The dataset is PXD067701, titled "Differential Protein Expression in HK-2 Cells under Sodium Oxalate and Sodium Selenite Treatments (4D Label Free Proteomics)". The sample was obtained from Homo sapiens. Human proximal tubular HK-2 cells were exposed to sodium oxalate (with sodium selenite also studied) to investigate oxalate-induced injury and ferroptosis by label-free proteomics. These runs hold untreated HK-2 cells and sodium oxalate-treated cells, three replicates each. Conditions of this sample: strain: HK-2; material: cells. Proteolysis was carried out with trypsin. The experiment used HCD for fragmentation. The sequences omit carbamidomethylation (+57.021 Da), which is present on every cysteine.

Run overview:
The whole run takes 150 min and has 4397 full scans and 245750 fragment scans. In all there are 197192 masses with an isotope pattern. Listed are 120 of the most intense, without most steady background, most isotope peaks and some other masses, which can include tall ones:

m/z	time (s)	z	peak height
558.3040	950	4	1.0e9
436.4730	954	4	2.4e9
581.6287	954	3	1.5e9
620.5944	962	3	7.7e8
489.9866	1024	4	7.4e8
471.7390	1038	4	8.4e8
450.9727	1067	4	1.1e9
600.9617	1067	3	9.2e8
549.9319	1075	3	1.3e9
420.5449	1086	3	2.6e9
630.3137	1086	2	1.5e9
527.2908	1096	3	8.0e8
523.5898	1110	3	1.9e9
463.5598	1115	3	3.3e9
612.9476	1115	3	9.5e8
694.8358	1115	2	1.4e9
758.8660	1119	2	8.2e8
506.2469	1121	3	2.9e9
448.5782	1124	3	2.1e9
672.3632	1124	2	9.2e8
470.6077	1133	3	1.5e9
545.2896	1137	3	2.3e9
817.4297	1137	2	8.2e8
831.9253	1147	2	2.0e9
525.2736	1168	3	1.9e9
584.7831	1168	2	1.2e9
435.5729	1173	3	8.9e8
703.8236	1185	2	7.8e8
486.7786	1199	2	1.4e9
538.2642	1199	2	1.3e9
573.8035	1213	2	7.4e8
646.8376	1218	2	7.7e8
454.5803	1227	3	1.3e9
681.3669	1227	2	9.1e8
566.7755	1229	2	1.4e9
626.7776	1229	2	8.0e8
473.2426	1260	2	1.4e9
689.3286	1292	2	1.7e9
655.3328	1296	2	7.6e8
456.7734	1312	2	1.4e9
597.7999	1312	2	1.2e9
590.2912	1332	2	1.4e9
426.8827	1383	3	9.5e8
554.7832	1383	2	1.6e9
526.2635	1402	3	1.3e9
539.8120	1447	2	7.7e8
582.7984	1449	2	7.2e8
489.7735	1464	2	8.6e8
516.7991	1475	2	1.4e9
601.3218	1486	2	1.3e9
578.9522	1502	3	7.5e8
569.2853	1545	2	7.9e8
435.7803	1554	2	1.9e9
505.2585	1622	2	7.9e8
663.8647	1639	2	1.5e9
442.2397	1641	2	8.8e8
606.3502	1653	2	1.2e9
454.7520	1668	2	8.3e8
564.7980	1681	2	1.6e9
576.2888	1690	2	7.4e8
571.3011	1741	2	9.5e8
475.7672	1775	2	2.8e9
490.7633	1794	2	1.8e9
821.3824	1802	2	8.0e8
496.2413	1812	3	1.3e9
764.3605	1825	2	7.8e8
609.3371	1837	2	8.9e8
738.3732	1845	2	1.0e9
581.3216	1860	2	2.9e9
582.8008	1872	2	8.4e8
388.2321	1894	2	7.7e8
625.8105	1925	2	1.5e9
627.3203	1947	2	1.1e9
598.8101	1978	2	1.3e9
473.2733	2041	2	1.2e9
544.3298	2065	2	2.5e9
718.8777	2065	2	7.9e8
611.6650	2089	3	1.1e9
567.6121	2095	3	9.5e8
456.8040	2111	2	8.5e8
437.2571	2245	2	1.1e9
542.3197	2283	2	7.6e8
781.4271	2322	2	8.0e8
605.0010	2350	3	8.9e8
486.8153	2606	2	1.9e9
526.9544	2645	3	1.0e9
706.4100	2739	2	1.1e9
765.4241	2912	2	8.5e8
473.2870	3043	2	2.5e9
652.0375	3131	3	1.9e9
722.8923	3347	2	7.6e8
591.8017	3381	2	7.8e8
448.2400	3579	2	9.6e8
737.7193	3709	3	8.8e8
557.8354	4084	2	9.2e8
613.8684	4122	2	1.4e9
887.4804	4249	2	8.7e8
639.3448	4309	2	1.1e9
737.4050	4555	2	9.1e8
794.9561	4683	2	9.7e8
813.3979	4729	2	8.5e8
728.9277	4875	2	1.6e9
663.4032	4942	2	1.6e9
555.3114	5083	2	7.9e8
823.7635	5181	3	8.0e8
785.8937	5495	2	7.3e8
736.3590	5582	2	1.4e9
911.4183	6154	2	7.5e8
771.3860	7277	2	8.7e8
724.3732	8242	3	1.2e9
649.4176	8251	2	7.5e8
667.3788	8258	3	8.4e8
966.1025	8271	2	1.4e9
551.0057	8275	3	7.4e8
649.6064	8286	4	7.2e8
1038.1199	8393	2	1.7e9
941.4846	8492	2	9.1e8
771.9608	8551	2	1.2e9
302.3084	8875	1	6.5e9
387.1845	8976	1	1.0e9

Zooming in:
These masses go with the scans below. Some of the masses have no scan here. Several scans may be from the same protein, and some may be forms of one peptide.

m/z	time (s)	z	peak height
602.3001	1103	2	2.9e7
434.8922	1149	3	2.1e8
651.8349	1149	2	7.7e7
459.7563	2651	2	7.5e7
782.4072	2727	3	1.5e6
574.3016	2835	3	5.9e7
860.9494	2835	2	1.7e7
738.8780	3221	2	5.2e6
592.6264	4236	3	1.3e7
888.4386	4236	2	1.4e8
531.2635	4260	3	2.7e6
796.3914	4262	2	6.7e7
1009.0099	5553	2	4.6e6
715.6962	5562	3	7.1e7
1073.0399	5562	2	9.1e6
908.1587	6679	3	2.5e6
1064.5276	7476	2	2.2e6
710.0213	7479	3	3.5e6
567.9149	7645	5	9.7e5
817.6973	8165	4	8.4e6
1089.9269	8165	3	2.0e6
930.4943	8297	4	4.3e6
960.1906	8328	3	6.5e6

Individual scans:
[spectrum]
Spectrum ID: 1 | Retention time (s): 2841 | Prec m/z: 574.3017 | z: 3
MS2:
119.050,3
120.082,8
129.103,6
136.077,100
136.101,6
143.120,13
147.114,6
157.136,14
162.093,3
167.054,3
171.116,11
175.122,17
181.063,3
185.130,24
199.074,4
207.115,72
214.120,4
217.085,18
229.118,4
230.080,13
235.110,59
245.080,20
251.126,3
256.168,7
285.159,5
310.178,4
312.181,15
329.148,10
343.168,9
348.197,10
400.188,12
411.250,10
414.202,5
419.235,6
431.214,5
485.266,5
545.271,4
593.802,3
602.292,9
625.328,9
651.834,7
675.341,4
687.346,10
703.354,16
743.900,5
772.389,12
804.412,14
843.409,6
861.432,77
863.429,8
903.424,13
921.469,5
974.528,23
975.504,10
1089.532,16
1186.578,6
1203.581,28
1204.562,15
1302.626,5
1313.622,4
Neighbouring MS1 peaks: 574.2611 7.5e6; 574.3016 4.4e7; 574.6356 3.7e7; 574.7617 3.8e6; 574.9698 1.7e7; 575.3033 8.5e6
Assignment: YAIAVNDLGTEYVHR
Probability correct: 99%
From: Glutaminase kidney isoform, mitochondrial (GLS, O94925)
What each peak is: y1 at 175.122 | y2 at 312.181 | y3 at 411.250 | y5 at 703.354 | y6 at 804.412 | y7 at 861.432 | y7^2 at 431.214 | y8 at 974.528 | y9 at 1089.532 | y9^2 at 545.271 | y10 at 1203.581 | y10^2 at 602.292 | y11 at 1302.626 | y11^2 at 651.834 | y12^2 at 687.346 | y13^2 at 743.900 | b2 at 235.110 | b3 at 348.197 | b4 at 419.235 | y5-18^2 at 343.168 | y10-17 at 1186.578 | b8-17 at 843.409 | a2 at 207.115 | internal AV-28 at 143.120 | internal AI-28 at 157.136 | internal AV at 171.116 | internal AI at 185.130 | internal VN at 214.120 | internal DL at 229.118 | internal ND at 230.080 | internal AIA at 256.168 | internal AVN at 285.159 | internal VND at 329.148 | internal AVND at 400.188 | immonium Y at 136.077

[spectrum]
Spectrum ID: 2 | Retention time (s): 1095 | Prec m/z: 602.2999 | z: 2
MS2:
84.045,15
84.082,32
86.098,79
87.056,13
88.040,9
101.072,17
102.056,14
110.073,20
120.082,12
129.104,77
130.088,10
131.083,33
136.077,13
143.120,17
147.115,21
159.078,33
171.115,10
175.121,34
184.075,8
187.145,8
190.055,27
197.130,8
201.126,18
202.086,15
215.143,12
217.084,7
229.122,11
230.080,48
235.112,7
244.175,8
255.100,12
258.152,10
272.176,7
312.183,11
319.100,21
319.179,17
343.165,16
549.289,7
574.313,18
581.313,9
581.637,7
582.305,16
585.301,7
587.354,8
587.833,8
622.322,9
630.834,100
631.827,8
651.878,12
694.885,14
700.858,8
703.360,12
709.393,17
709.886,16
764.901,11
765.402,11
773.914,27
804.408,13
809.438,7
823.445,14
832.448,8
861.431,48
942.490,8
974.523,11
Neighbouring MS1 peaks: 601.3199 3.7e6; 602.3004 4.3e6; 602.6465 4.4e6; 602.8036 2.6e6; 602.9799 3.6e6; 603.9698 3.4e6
Against scan 1, this peptide measures about 517.30 Da lighter. The peaks in common include that scan's y1, y2, y5, y6, y7 and y8.
Assignment: NDLGTEYVHR
Probability correct: 99%
From: Glutaminase kidney isoform, mitochondrial (GLS, O94925)
What each peak is: y1 at 175.121 | y2 at 312.183 | y4 at 574.313 | y5 at 703.360 | y6 at 804.408 | y7 at 861.431 | y8 at 974.523 | b2 at 230.080 | b3 at 343.165 | a1 at 87.056 | a2 at 202.086 | immonium E-18 at 84.045 | immonium L/I at 86.098 | immonium D at 88.040 | immonium E at 102.056 | immonium H at 110.073 | immonium Y at 136.077

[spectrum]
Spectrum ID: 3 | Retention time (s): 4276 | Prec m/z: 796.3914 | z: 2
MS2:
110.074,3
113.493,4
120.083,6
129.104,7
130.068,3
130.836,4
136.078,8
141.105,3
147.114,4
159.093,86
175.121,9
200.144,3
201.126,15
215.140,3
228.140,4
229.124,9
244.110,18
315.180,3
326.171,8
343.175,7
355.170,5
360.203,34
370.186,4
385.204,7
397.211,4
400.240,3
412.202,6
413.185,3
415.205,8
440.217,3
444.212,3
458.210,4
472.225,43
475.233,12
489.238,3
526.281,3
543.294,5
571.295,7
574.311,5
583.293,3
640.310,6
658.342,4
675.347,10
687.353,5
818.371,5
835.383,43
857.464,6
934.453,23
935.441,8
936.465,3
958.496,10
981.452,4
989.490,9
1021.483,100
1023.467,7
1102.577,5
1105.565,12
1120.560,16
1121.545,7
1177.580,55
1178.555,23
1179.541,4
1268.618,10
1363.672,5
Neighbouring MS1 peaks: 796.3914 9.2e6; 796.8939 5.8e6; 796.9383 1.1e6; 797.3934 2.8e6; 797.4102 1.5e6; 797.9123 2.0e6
Assignment: DLWGVSVCTVDGQR
Probability correct: 99%
From: Glutaminase kidney isoform, mitochondrial (GLS, O94925)
What each peak is: y1 at 175.121 | y3 at 360.203 | y4 at 475.233 | y6 at 675.347 | y7 at 835.383 | y8 at 934.453 | y9 at 1021.483 | y10 at 1120.560 | y11 at 1177.580 | y12 at 1363.672 | b2 at 229.124 | b3 at 415.205 | b4 at 472.225 | b5 at 571.295 | y3-17 at 343.175 | y4-17 at 458.210 | a2 at 201.126 | internal WG at 244.110 | immonium W at 159.093

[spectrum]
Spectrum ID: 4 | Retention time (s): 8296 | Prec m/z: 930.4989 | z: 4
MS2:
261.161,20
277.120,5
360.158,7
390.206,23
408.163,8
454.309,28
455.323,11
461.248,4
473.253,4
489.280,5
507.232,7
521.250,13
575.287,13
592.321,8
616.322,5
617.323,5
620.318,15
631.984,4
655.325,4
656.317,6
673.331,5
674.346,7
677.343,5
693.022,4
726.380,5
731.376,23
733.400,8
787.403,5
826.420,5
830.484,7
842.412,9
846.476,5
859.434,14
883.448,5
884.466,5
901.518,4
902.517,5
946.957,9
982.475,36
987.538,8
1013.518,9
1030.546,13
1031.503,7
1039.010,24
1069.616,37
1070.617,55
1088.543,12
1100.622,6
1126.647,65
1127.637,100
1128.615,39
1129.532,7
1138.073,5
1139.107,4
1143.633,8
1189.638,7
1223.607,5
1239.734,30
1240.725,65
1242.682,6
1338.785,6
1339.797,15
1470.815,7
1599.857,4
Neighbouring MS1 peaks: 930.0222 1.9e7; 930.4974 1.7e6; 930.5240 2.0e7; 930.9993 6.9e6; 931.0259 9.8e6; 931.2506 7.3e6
Assignment: LFLNEDDKPHNPMVNAGAIVVTSLIK(+43.01)QGVNNAEK
Probability correct: 40%
From: Glutaminase kidney isoform, mitochondrial (GLS, O94925), if the peptide is right
What each peak is: y5 at 575.287 | y6 at 674.346 | y7 at 731.376 | y8 at 859.434 | y9 at 1030.546 | y10 at 1143.633 | b2 at 261.161 | b5 at 617.323 | b17^2 at 946.957 | b18^2 at 982.475 | b18^3 at 655.325 | b19^2 at 1039.010 | b19^3 at 693.022 | b20^2 at 1088.543 | b21^2 at 1138.073 | y8-17 at 842.412 | y9-17 at 1013.518 | y23-18^2 at 1189.638 | b23-17^2 at 1223.607

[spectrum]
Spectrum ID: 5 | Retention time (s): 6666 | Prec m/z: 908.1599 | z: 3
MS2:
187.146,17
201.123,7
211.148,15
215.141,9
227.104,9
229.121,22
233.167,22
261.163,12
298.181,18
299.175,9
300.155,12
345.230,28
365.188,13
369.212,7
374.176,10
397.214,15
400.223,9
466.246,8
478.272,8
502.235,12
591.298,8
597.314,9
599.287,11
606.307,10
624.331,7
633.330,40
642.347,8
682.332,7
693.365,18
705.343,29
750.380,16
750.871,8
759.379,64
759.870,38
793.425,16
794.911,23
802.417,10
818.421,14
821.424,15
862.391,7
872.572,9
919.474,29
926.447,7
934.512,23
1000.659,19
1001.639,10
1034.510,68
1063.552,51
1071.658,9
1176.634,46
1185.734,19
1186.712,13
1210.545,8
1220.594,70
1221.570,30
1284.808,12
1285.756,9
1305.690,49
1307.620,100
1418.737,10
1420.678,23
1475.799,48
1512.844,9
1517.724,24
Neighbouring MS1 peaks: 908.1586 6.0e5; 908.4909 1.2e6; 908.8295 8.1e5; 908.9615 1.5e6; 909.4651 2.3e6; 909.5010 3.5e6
Assignment: FLNEDDKPHNPMVNAGAIVVTSLIK
Probability correct: 50%
From: Glutaminase kidney isoform, mitochondrial (GLS, O94925), if the peptide is right
What each peak is: y3^2 at 187.146 | y8 at 872.572 | y10 at 1000.659 | y11 at 1071.658 | y12 at 1185.734 | y13 at 1284.808 | b2 at 261.163 | b7 at 862.391 | b10 at 1210.545 | b11 at 1307.620 | a2 at 233.167

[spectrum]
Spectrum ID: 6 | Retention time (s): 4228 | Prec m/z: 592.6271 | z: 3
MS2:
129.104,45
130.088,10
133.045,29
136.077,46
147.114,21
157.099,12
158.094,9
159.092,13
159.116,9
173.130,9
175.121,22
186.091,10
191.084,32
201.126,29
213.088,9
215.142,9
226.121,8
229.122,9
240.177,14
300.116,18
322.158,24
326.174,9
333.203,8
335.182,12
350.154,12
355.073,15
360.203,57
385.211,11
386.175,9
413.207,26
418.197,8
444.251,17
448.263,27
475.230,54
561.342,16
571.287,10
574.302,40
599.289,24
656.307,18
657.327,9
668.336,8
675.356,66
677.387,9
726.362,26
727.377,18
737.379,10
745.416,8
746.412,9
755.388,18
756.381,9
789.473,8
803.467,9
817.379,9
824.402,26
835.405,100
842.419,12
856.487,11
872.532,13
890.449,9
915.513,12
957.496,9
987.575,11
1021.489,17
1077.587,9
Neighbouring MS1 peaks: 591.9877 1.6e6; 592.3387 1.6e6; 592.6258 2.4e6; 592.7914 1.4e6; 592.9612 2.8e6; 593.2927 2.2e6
Relative to scan 3, the neutral mass is about 184.09 Da heavier. The peaks in common include scan 3's y1, y3, y4, y6 and y9. Moved by the same mass: scan 3's b2 to 413.207 (b4 here), b3 to 599.289 (b5 here), b4 to 656.307 (b6 here), b5 to 755.388 (b7 here).
Assignment: SPDLWGVSVCTVDGQR
Probability correct: 99%
From: Glutaminase kidney isoform, mitochondrial (GLS, O94925)
What each peak is: y1 at 175.121 | y3 at 360.203 | y4 at 475.230 | y5 at 574.302 | y6 at 675.356 | y7^2 at 418.197 | y9 at 1021.489 | b4 at 413.207 | b5 at 599.289 | b6 at 656.307 | b7 at 755.388 | b8 at 842.419 | y1-17 at 158.094 | y7-18 at 817.379 | b7-18 at 737.379 | b8-18 at 824.402 | a2 at 157.099 | a4 at 385.211 | internal PDL at 326.174 | immonium C(cam) at 133.045 | immonium W at 159.092

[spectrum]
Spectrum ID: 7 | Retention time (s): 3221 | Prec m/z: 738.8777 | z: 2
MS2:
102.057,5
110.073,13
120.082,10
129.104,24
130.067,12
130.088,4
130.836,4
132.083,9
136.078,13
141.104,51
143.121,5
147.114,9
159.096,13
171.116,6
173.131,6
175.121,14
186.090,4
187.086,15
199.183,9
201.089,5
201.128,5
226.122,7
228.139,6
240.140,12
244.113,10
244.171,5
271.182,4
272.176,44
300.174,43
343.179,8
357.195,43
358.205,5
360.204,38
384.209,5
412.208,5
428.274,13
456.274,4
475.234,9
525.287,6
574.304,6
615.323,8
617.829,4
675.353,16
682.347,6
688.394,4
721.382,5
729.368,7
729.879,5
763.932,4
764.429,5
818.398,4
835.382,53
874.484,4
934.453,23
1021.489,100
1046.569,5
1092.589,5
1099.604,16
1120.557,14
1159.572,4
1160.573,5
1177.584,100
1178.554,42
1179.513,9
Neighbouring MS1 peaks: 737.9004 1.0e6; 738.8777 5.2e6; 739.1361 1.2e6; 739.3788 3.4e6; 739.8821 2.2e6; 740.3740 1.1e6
Relative to scan 3, this peptide measures about 115.03 Da lighter. Shared peaks include that scan's y3, y4, y6, y7, y8, y9, y10 and y11. Shifted by that mass: scan 3's b3 to 300.174 (b2 here), b4 to 357.195 (b3 here), b5 to 456.274 (b4 here).
Assignment: LWGVSVCTVDGQR
Probability correct: 99%
From: Glutaminase kidney isoform, mitochondrial (GLS, O94925)
What each peak is: y1 at 175.121 | y3 at 360.204 | y4 at 475.234 | y5 at 574.304 | y6 at 675.353 | y7 at 835.382 | y8 at 934.453 | y9 at 1021.489 | y10 at 1120.557 | y11 at 1177.584 | b2 at 300.174 | b3 at 357.195 | b4 at 456.274 | y3-17 at 343.179 | y11-18 at 1159.572 | b5-18 at 525.287 | a2 at 272.176 | a4 at 428.274 | parent-18^2 at 729.879 | internal TV-28 at 173.131 | internal GQ at 186.090 | internal TV at 201.128 | internal WG at 244.113 | immonium W at 159.096 | y11-18 M+1 at 1160.573

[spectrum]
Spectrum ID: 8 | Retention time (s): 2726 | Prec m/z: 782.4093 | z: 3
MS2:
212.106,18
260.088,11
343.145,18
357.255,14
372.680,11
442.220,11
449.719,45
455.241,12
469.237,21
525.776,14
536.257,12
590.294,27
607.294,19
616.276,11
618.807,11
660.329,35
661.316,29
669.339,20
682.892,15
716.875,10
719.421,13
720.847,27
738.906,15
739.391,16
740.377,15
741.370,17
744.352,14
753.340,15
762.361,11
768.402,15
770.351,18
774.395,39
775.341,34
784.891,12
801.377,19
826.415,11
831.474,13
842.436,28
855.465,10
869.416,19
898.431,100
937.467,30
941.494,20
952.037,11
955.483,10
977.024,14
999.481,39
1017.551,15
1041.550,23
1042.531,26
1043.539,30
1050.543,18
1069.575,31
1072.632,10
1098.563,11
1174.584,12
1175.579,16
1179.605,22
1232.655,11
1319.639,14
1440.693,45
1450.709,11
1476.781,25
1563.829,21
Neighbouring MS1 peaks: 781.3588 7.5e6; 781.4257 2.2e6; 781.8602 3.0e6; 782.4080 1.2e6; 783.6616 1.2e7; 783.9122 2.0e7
Assignment: HSTGDTK(+43.01)VPFCLQSCVKPLK
Probability correct: 30%
Runners-up: (+43.01)-HSTGDTKVPFCLQSCVKPLK (prob. 5%)
The site of the modification is ambiguous.
From: Glutaminase kidney isoform, mitochondrial (GLS, O94925), if the peptide is right
What each peak is (best match): y3 at 357.255 | y7 at 831.474 | y9 at 1072.632 | y10 at 1232.655 | y12 at 1476.781 | y12^2 at 738.906 | b7 at 770.351 | b8 at 869.416 | b14^2 at 801.377

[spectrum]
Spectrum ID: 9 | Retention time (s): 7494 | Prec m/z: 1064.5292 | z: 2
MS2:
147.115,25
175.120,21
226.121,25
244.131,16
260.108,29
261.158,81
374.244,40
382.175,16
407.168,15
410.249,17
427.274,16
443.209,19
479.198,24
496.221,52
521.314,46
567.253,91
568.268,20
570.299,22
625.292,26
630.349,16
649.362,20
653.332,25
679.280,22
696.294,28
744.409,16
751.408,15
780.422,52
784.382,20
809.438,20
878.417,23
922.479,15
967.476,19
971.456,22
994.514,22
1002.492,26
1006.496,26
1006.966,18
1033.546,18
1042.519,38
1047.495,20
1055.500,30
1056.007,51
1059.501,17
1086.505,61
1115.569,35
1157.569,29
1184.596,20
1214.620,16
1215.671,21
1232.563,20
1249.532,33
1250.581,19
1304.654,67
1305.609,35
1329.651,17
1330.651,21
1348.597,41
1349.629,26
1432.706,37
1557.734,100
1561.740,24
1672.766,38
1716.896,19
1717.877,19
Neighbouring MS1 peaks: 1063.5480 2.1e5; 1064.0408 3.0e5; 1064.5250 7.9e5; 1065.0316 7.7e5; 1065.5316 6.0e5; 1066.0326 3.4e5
Assignment: (-17.03)-QGVNNAEKFDYVMQFLNK
Probability correct: 99%
From: Glutaminase kidney isoform, mitochondrial (GLS, O94925)
What each peak is: y1 at 147.115 | y2 at 261.158 | y3 at 374.244 | y4 at 521.314 | y5 at 649.362 | y6 at 780.422 | y8 at 1042.519 | y9 at 1157.569 | y10 at 1304.654 | y11 at 1432.706 | b4 at 382.175 | b5 at 496.221 | b6 at 567.253 | b7 at 696.294 | b9 at 971.456 | b10 at 1086.505 | b11 at 1249.532 | b12 at 1348.597 | y2-17 at 244.131 | b5-17 at 479.198 | b7-17 at 679.280 | parent-18^2 at 1055.500 | parent-17^2 at 1056.007 | internal MQ at 260.108

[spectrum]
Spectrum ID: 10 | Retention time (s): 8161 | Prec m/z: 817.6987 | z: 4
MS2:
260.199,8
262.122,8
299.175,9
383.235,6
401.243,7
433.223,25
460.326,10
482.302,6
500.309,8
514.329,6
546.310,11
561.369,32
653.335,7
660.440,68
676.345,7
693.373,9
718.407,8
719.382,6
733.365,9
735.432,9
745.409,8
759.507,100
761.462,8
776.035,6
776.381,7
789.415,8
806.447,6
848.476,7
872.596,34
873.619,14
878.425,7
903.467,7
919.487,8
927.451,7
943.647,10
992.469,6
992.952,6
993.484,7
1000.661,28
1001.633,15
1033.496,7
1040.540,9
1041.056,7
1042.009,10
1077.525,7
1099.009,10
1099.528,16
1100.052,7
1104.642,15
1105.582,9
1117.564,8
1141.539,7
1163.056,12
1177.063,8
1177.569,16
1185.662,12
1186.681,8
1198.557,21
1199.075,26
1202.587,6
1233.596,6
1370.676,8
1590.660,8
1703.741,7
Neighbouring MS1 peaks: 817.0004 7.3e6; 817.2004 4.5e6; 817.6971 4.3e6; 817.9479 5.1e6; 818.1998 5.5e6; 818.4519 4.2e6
Assignment: FNK(+43.01)LFLNEDDKPHNPMVNAGAIVVTSLIK
Probability correct: 85%
Runners-up: (+43.01)-FNKLFLNEDDKPHNPMVNAGAIVVTSLIK (prob. 5%)
The site of the modification is ambiguous.
From: Glutaminase kidney isoform, mitochondrial (GLS, O94925)
What each peak is (best match): y2 at 260.199 | y5 at 561.369 | y6 at 660.440 | y7 at 759.507 | y8 at 872.596 | y10 at 1000.661 | b2 at 262.122 | b3 at 433.223 | b4 at 546.310 | b5 at 693.373 | b6 at 806.447 | b14^2 at 878.425 | b16^2 at 992.469 | b17^2 at 1042.009 | b18^2 at 1099.009 | b20^2 at 1163.056 | b21^2 at 1198.557 | b5-17 at 676.345 | b6-17 at 789.415 | b7-17 at 903.467 | b17-17^2 at 1033.496 | internal VTSL at 401.243

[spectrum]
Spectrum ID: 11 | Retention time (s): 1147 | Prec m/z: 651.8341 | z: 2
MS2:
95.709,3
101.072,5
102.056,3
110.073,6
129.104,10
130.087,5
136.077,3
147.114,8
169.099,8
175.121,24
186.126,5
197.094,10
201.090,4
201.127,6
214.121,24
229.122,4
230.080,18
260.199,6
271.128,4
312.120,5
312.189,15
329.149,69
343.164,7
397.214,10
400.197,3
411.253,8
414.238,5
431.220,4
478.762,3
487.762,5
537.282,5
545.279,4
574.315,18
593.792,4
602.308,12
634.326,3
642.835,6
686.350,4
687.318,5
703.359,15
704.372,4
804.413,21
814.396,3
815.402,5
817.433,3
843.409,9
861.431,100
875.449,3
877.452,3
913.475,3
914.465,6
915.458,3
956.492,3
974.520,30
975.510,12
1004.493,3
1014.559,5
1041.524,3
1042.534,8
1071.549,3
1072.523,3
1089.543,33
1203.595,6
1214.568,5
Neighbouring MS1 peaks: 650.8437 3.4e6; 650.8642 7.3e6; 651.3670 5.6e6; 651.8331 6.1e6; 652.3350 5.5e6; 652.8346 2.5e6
Against scan 2, this peptide measures about 99.07 Da heavier. The peaks in common include scan 2's y1, y4, y5, y6, y7 and y8. Moved by the same mass: scan 2's b2 to 329.149 (b3 here), y2 to 411.253 (y3 here).
Assignment: VNDLGTEYVHR
Probability correct: 99%
From: Glutaminase kidney isoform, mitochondrial (GLS, O94925)
What each peak is: y1 at 175.121 | y3 at 411.253 | y4 at 574.315 | y5 at 703.359 | y6 at 804.413 | y7 at 861.431 | y7^2 at 431.220 | y8 at 974.520 | y8^2 at 487.762 | y9 at 1089.543 | y9^2 at 545.279 | y10 at 1203.595 | y10^2 at 602.308 | b2 at 214.121 | b3 at 329.149 | y7-18 at 843.409 | y8-18 at 956.492 | y8-18^2 at 478.762 | y9-18 at 1071.549 | y9-17 at 1072.523 | y10-17^2 at 593.792 | b2-17 at 197.094 | b3-17 at 312.120 | a2 at 186.126 | parent-18^2 at 642.835 | internal DL-28 at 201.127 | internal DL at 229.122 | internal ND at 230.080 | internal NDL at 343.164 | immonium E at 102.056 | immonium H at 110.073 | immonium Y at 136.077

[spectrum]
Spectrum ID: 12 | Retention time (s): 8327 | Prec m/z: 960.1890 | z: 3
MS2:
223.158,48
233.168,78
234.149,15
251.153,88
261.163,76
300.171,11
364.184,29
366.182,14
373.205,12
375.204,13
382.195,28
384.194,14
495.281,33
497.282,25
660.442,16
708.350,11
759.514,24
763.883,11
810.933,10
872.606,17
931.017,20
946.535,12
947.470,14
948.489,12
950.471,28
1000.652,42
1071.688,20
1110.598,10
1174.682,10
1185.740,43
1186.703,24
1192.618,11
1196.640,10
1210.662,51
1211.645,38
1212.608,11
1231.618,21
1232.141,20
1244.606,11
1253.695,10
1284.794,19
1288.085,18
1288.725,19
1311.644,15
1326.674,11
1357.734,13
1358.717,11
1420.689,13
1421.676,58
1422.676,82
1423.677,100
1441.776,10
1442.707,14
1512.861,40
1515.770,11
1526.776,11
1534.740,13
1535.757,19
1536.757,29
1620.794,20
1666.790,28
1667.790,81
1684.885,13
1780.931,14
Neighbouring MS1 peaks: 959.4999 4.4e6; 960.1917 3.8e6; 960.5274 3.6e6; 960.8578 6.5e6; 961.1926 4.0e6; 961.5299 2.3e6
Assignment: LFLNEDDK(+43.01)PHNPMVNAGAIVVTSLIK
Probability correct: 40%
From: Glutaminase kidney isoform, mitochondrial (GLS, O94925), if the peptide is right
What each peak is: y6 at 660.442 | y7 at 759.514 | y8 at 872.606 | y10 at 1000.652 | y11 at 1071.688 | y12 at 1185.740 | y13 at 1284.794 | y15 at 1512.861 | y18^2 at 931.017 | b2 at 261.163 | b23-18^2 at 1244.606 | b25-18^2 at 1357.734 | a2 at 233.168 | internal FLN at 375.204 | internal DK(+43.01)P at 384.194

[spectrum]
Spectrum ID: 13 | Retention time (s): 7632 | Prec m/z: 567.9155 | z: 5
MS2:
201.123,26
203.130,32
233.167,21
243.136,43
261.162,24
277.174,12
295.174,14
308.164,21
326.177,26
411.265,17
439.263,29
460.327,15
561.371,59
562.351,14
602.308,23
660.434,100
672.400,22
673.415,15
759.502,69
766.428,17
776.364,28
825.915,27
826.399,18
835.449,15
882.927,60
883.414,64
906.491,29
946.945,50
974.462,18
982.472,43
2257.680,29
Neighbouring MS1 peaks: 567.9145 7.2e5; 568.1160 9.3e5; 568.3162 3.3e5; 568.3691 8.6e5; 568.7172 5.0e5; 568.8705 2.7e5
Against scan 10, the neutral mass is about 432.22 Da lighter. The peaks in common include that scan's y5, y6 and y7. Moved by the same mass, divided by the ion's charge: that scan's b16^2 to 776.364 (b13^2 here), b17^2 to 825.915 (b14^2 here), b20^2 to 946.945 (b17^2 here).
Assignment: LFLNEDDKPHNPMVNAGAIVVTSLIK
Probability correct: 90%
From: Glutaminase kidney isoform, mitochondrial (GLS, O94925)
What each peak is: y5 at 561.371 | y6 at 660.434 | y7 at 759.502 | b2 at 261.162 | b13^2 at 776.364 | b14^2 at 825.915 | b15^2 at 882.927 | b17^2 at 946.945 | b18^2 at 982.472 | a2 at 233.167 | internal VT at 201.123

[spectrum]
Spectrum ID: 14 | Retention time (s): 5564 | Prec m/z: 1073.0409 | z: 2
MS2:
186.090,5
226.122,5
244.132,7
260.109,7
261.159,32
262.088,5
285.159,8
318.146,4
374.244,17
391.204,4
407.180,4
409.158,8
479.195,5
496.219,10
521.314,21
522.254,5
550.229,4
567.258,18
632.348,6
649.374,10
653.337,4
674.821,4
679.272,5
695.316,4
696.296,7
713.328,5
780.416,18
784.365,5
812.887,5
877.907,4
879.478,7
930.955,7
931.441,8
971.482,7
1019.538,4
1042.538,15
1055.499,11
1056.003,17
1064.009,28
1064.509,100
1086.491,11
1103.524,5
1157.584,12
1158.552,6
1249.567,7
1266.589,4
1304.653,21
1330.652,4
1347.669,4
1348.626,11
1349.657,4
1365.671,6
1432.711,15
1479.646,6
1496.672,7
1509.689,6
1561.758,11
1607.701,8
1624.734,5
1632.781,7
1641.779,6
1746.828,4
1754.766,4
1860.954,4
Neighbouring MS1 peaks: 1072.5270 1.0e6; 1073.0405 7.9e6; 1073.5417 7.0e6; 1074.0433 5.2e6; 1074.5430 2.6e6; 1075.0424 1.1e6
Against scan 9, this peptide measures about 17.02 Da heavier. Shared peaks include that scan's y2, y3, y4, y5, y6, y8, y9 and y10. Moved by the same mass: scan 9's b7 to 713.328, b10 to 1103.524.
Assignment: QGVNNAEKFDYVMQFLNK
Probability correct: 99%
From: Glutaminase kidney isoform, mitochondrial (GLS, O94925)
What each peak is: y2 at 261.159 | y3 at 374.244 | y4 at 521.314 | y5 at 649.374 | y6 at 780.416 | y7 at 879.478 | y8 at 1042.538 | y9 at 1157.584 | y10 at 1304.653 | y12 at 1561.758 | y15^2 at 930.955 | b2 at 186.090 | b3 at 285.159 | b7 at 713.328 | b10 at 1103.524 | b11 at 1266.589 | b12 at 1365.671 | b13 at 1496.672 | b14 at 1624.734 | b14^2 at 812.887 | y2-17 at 244.132 | y5-17 at 632.348 | y16-18^2 at 971.482 | b5-17 at 496.219 | b6-17 at 567.258 | b7-18 at 695.316 | b7-17 at 696.296 | b10-17 at 1086.491 | b11-17 at 1249.567 | b12-18 at 1347.669 | b12-17 at 1348.626 | b12-17^2 at 674.821 | b13-17 at 1479.646 | b14-17 at 1607.701 | b15-17 at 1754.766 | b15-17^2 at 877.907 | parent-18^2 at 1064.009 | parent-17^2 at 1064.509 | internal MQ at 260.109 | internal KFD at 391.204 | internal MQF at 407.180

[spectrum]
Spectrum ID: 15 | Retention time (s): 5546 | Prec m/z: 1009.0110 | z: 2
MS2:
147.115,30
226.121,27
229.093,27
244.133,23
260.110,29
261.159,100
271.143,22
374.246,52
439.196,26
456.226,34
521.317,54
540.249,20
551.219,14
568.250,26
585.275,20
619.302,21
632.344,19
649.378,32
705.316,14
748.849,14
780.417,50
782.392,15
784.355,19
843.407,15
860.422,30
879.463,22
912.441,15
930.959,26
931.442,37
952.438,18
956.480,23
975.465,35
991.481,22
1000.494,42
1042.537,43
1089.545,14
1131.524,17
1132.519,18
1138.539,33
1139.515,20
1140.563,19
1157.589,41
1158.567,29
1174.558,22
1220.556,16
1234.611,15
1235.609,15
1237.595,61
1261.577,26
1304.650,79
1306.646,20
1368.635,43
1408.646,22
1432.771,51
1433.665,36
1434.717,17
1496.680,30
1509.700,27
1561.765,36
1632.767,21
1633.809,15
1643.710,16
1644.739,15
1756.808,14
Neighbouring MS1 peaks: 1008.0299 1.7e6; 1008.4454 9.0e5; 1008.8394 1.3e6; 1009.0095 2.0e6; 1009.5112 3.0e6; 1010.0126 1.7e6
Relative to scan 14, the neutral mass is about 128.06 Da lighter. The peaks in common include that scan's y5, y6, y7, y8, y9, y10, y12 and y15^2. Moved by the same mass: that scan's b7 to 585.275 (b6 here), b10 to 975.465 (b9 here), b11 to 1138.539 (b10 here), b12 to 1237.595 (b11 here), b13 to 1368.635 (b12 here).
Assignment: GVNNAEKFDYVMQFLNK
Probability correct: 99%
From: Glutaminase kidney isoform, mitochondrial (GLS, O94925)
What each peak is: y1 at 147.115 | y2 at 261.159 | y3 at 374.246 | y4 at 521.317 | y5 at 649.378 | y6 at 780.417 | y7 at 879.463 | y8 at 1042.537 | y9 at 1157.589 | y10 at 1304.650 | y11 at 1432.771 | y12 at 1561.765 | y15^2 at 930.959 | b3 at 271.143 | b5 at 456.226 | b6 at 585.275 | b8 at 860.422 | b9 at 975.465 | b10 at 1138.539 | b11 at 1237.595 | b11^2 at 619.302 | b12 at 1368.635 | b13 at 1496.680 | b13^2 at 748.849 | b15 at 1756.808 | y2-17 at 244.133 | y5-17 at 632.344 | y9-17 at 1140.563 | b5-17 at 439.196 | b6-17 at 568.250 | b8-17 at 843.407 | b11-17 at 1220.556 | parent-17^2 at 1000.494 | internal NN at 229.093 | internal MQ at 260.110

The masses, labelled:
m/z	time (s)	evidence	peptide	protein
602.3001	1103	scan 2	NDLGTEYVHR	GLS
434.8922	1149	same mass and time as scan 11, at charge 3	VNDLGTEYVHR	GLS
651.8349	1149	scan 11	VNDLGTEYVHR	GLS
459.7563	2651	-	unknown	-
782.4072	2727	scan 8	HSTGDTK(+43.01)VPFCLQSCVKPLK (only a guess)	GLS, if the peptide is right
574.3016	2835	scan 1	YAIAVNDLGTEYVHR	GLS
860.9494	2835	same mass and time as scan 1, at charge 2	YAIAVNDLGTEYVHR	GLS
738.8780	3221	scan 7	LWGVSVCTVDGQR	GLS
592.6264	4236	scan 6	SPDLWGVSVCTVDGQR	GLS
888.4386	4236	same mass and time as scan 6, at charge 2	SPDLWGVSVCTVDGQR	GLS
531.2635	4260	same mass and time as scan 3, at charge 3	DLWGVSVCTVDGQR	GLS
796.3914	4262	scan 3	DLWGVSVCTVDGQR	GLS
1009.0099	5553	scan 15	GVNNAEKFDYVMQFLNK	GLS
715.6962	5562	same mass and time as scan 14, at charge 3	QGVNNAEKFDYVMQFLNK	GLS
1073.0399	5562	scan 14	QGVNNAEKFDYVMQFLNK	GLS
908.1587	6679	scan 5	FLNEDDKPHNPMVNAGAIVVTSLIK (only a guess)	GLS, if the peptide is right
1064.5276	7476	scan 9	(-17.03)-QGVNNAEKFDYVMQFLNK	GLS
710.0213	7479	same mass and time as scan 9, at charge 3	(-17.03)-QGVNNAEKFDYVMQFLNK	GLS
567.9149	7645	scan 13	LFLNEDDKPHNPMVNAGAIVVTSLIK	GLS
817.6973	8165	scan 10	FNK(+43.01)LFLNEDDKPHNPMVNAGAIVVTSLIK (site uncertain)	GLS
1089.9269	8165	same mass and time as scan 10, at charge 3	FNK(+43.01)LFLNEDDKPHNPMVNAGAIVVTSLIK (site uncertain)	GLS
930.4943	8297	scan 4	LFLNEDDKPHNPMVNAGAIVVTSLIK(+43.01)QGVNNAEK (only a guess)	GLS, if the peptide is right
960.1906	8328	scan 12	LFLNEDDK(+43.01)PHNPMVNAGAIVVTSLIK (only a guess)	GLS, if the peptide is right

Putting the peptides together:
- Scans 1, 2, 3, 6, 7, 9, 10, 11, 13, 14 and 15: 10 peptides of Glutaminase kidney isoform, mitochondrial (GLS, O94925). These scans cover residues 257-272, 293-307 and 318-364 of its 669 residues. Scans 4, 5, 8 and 12 may belong here too.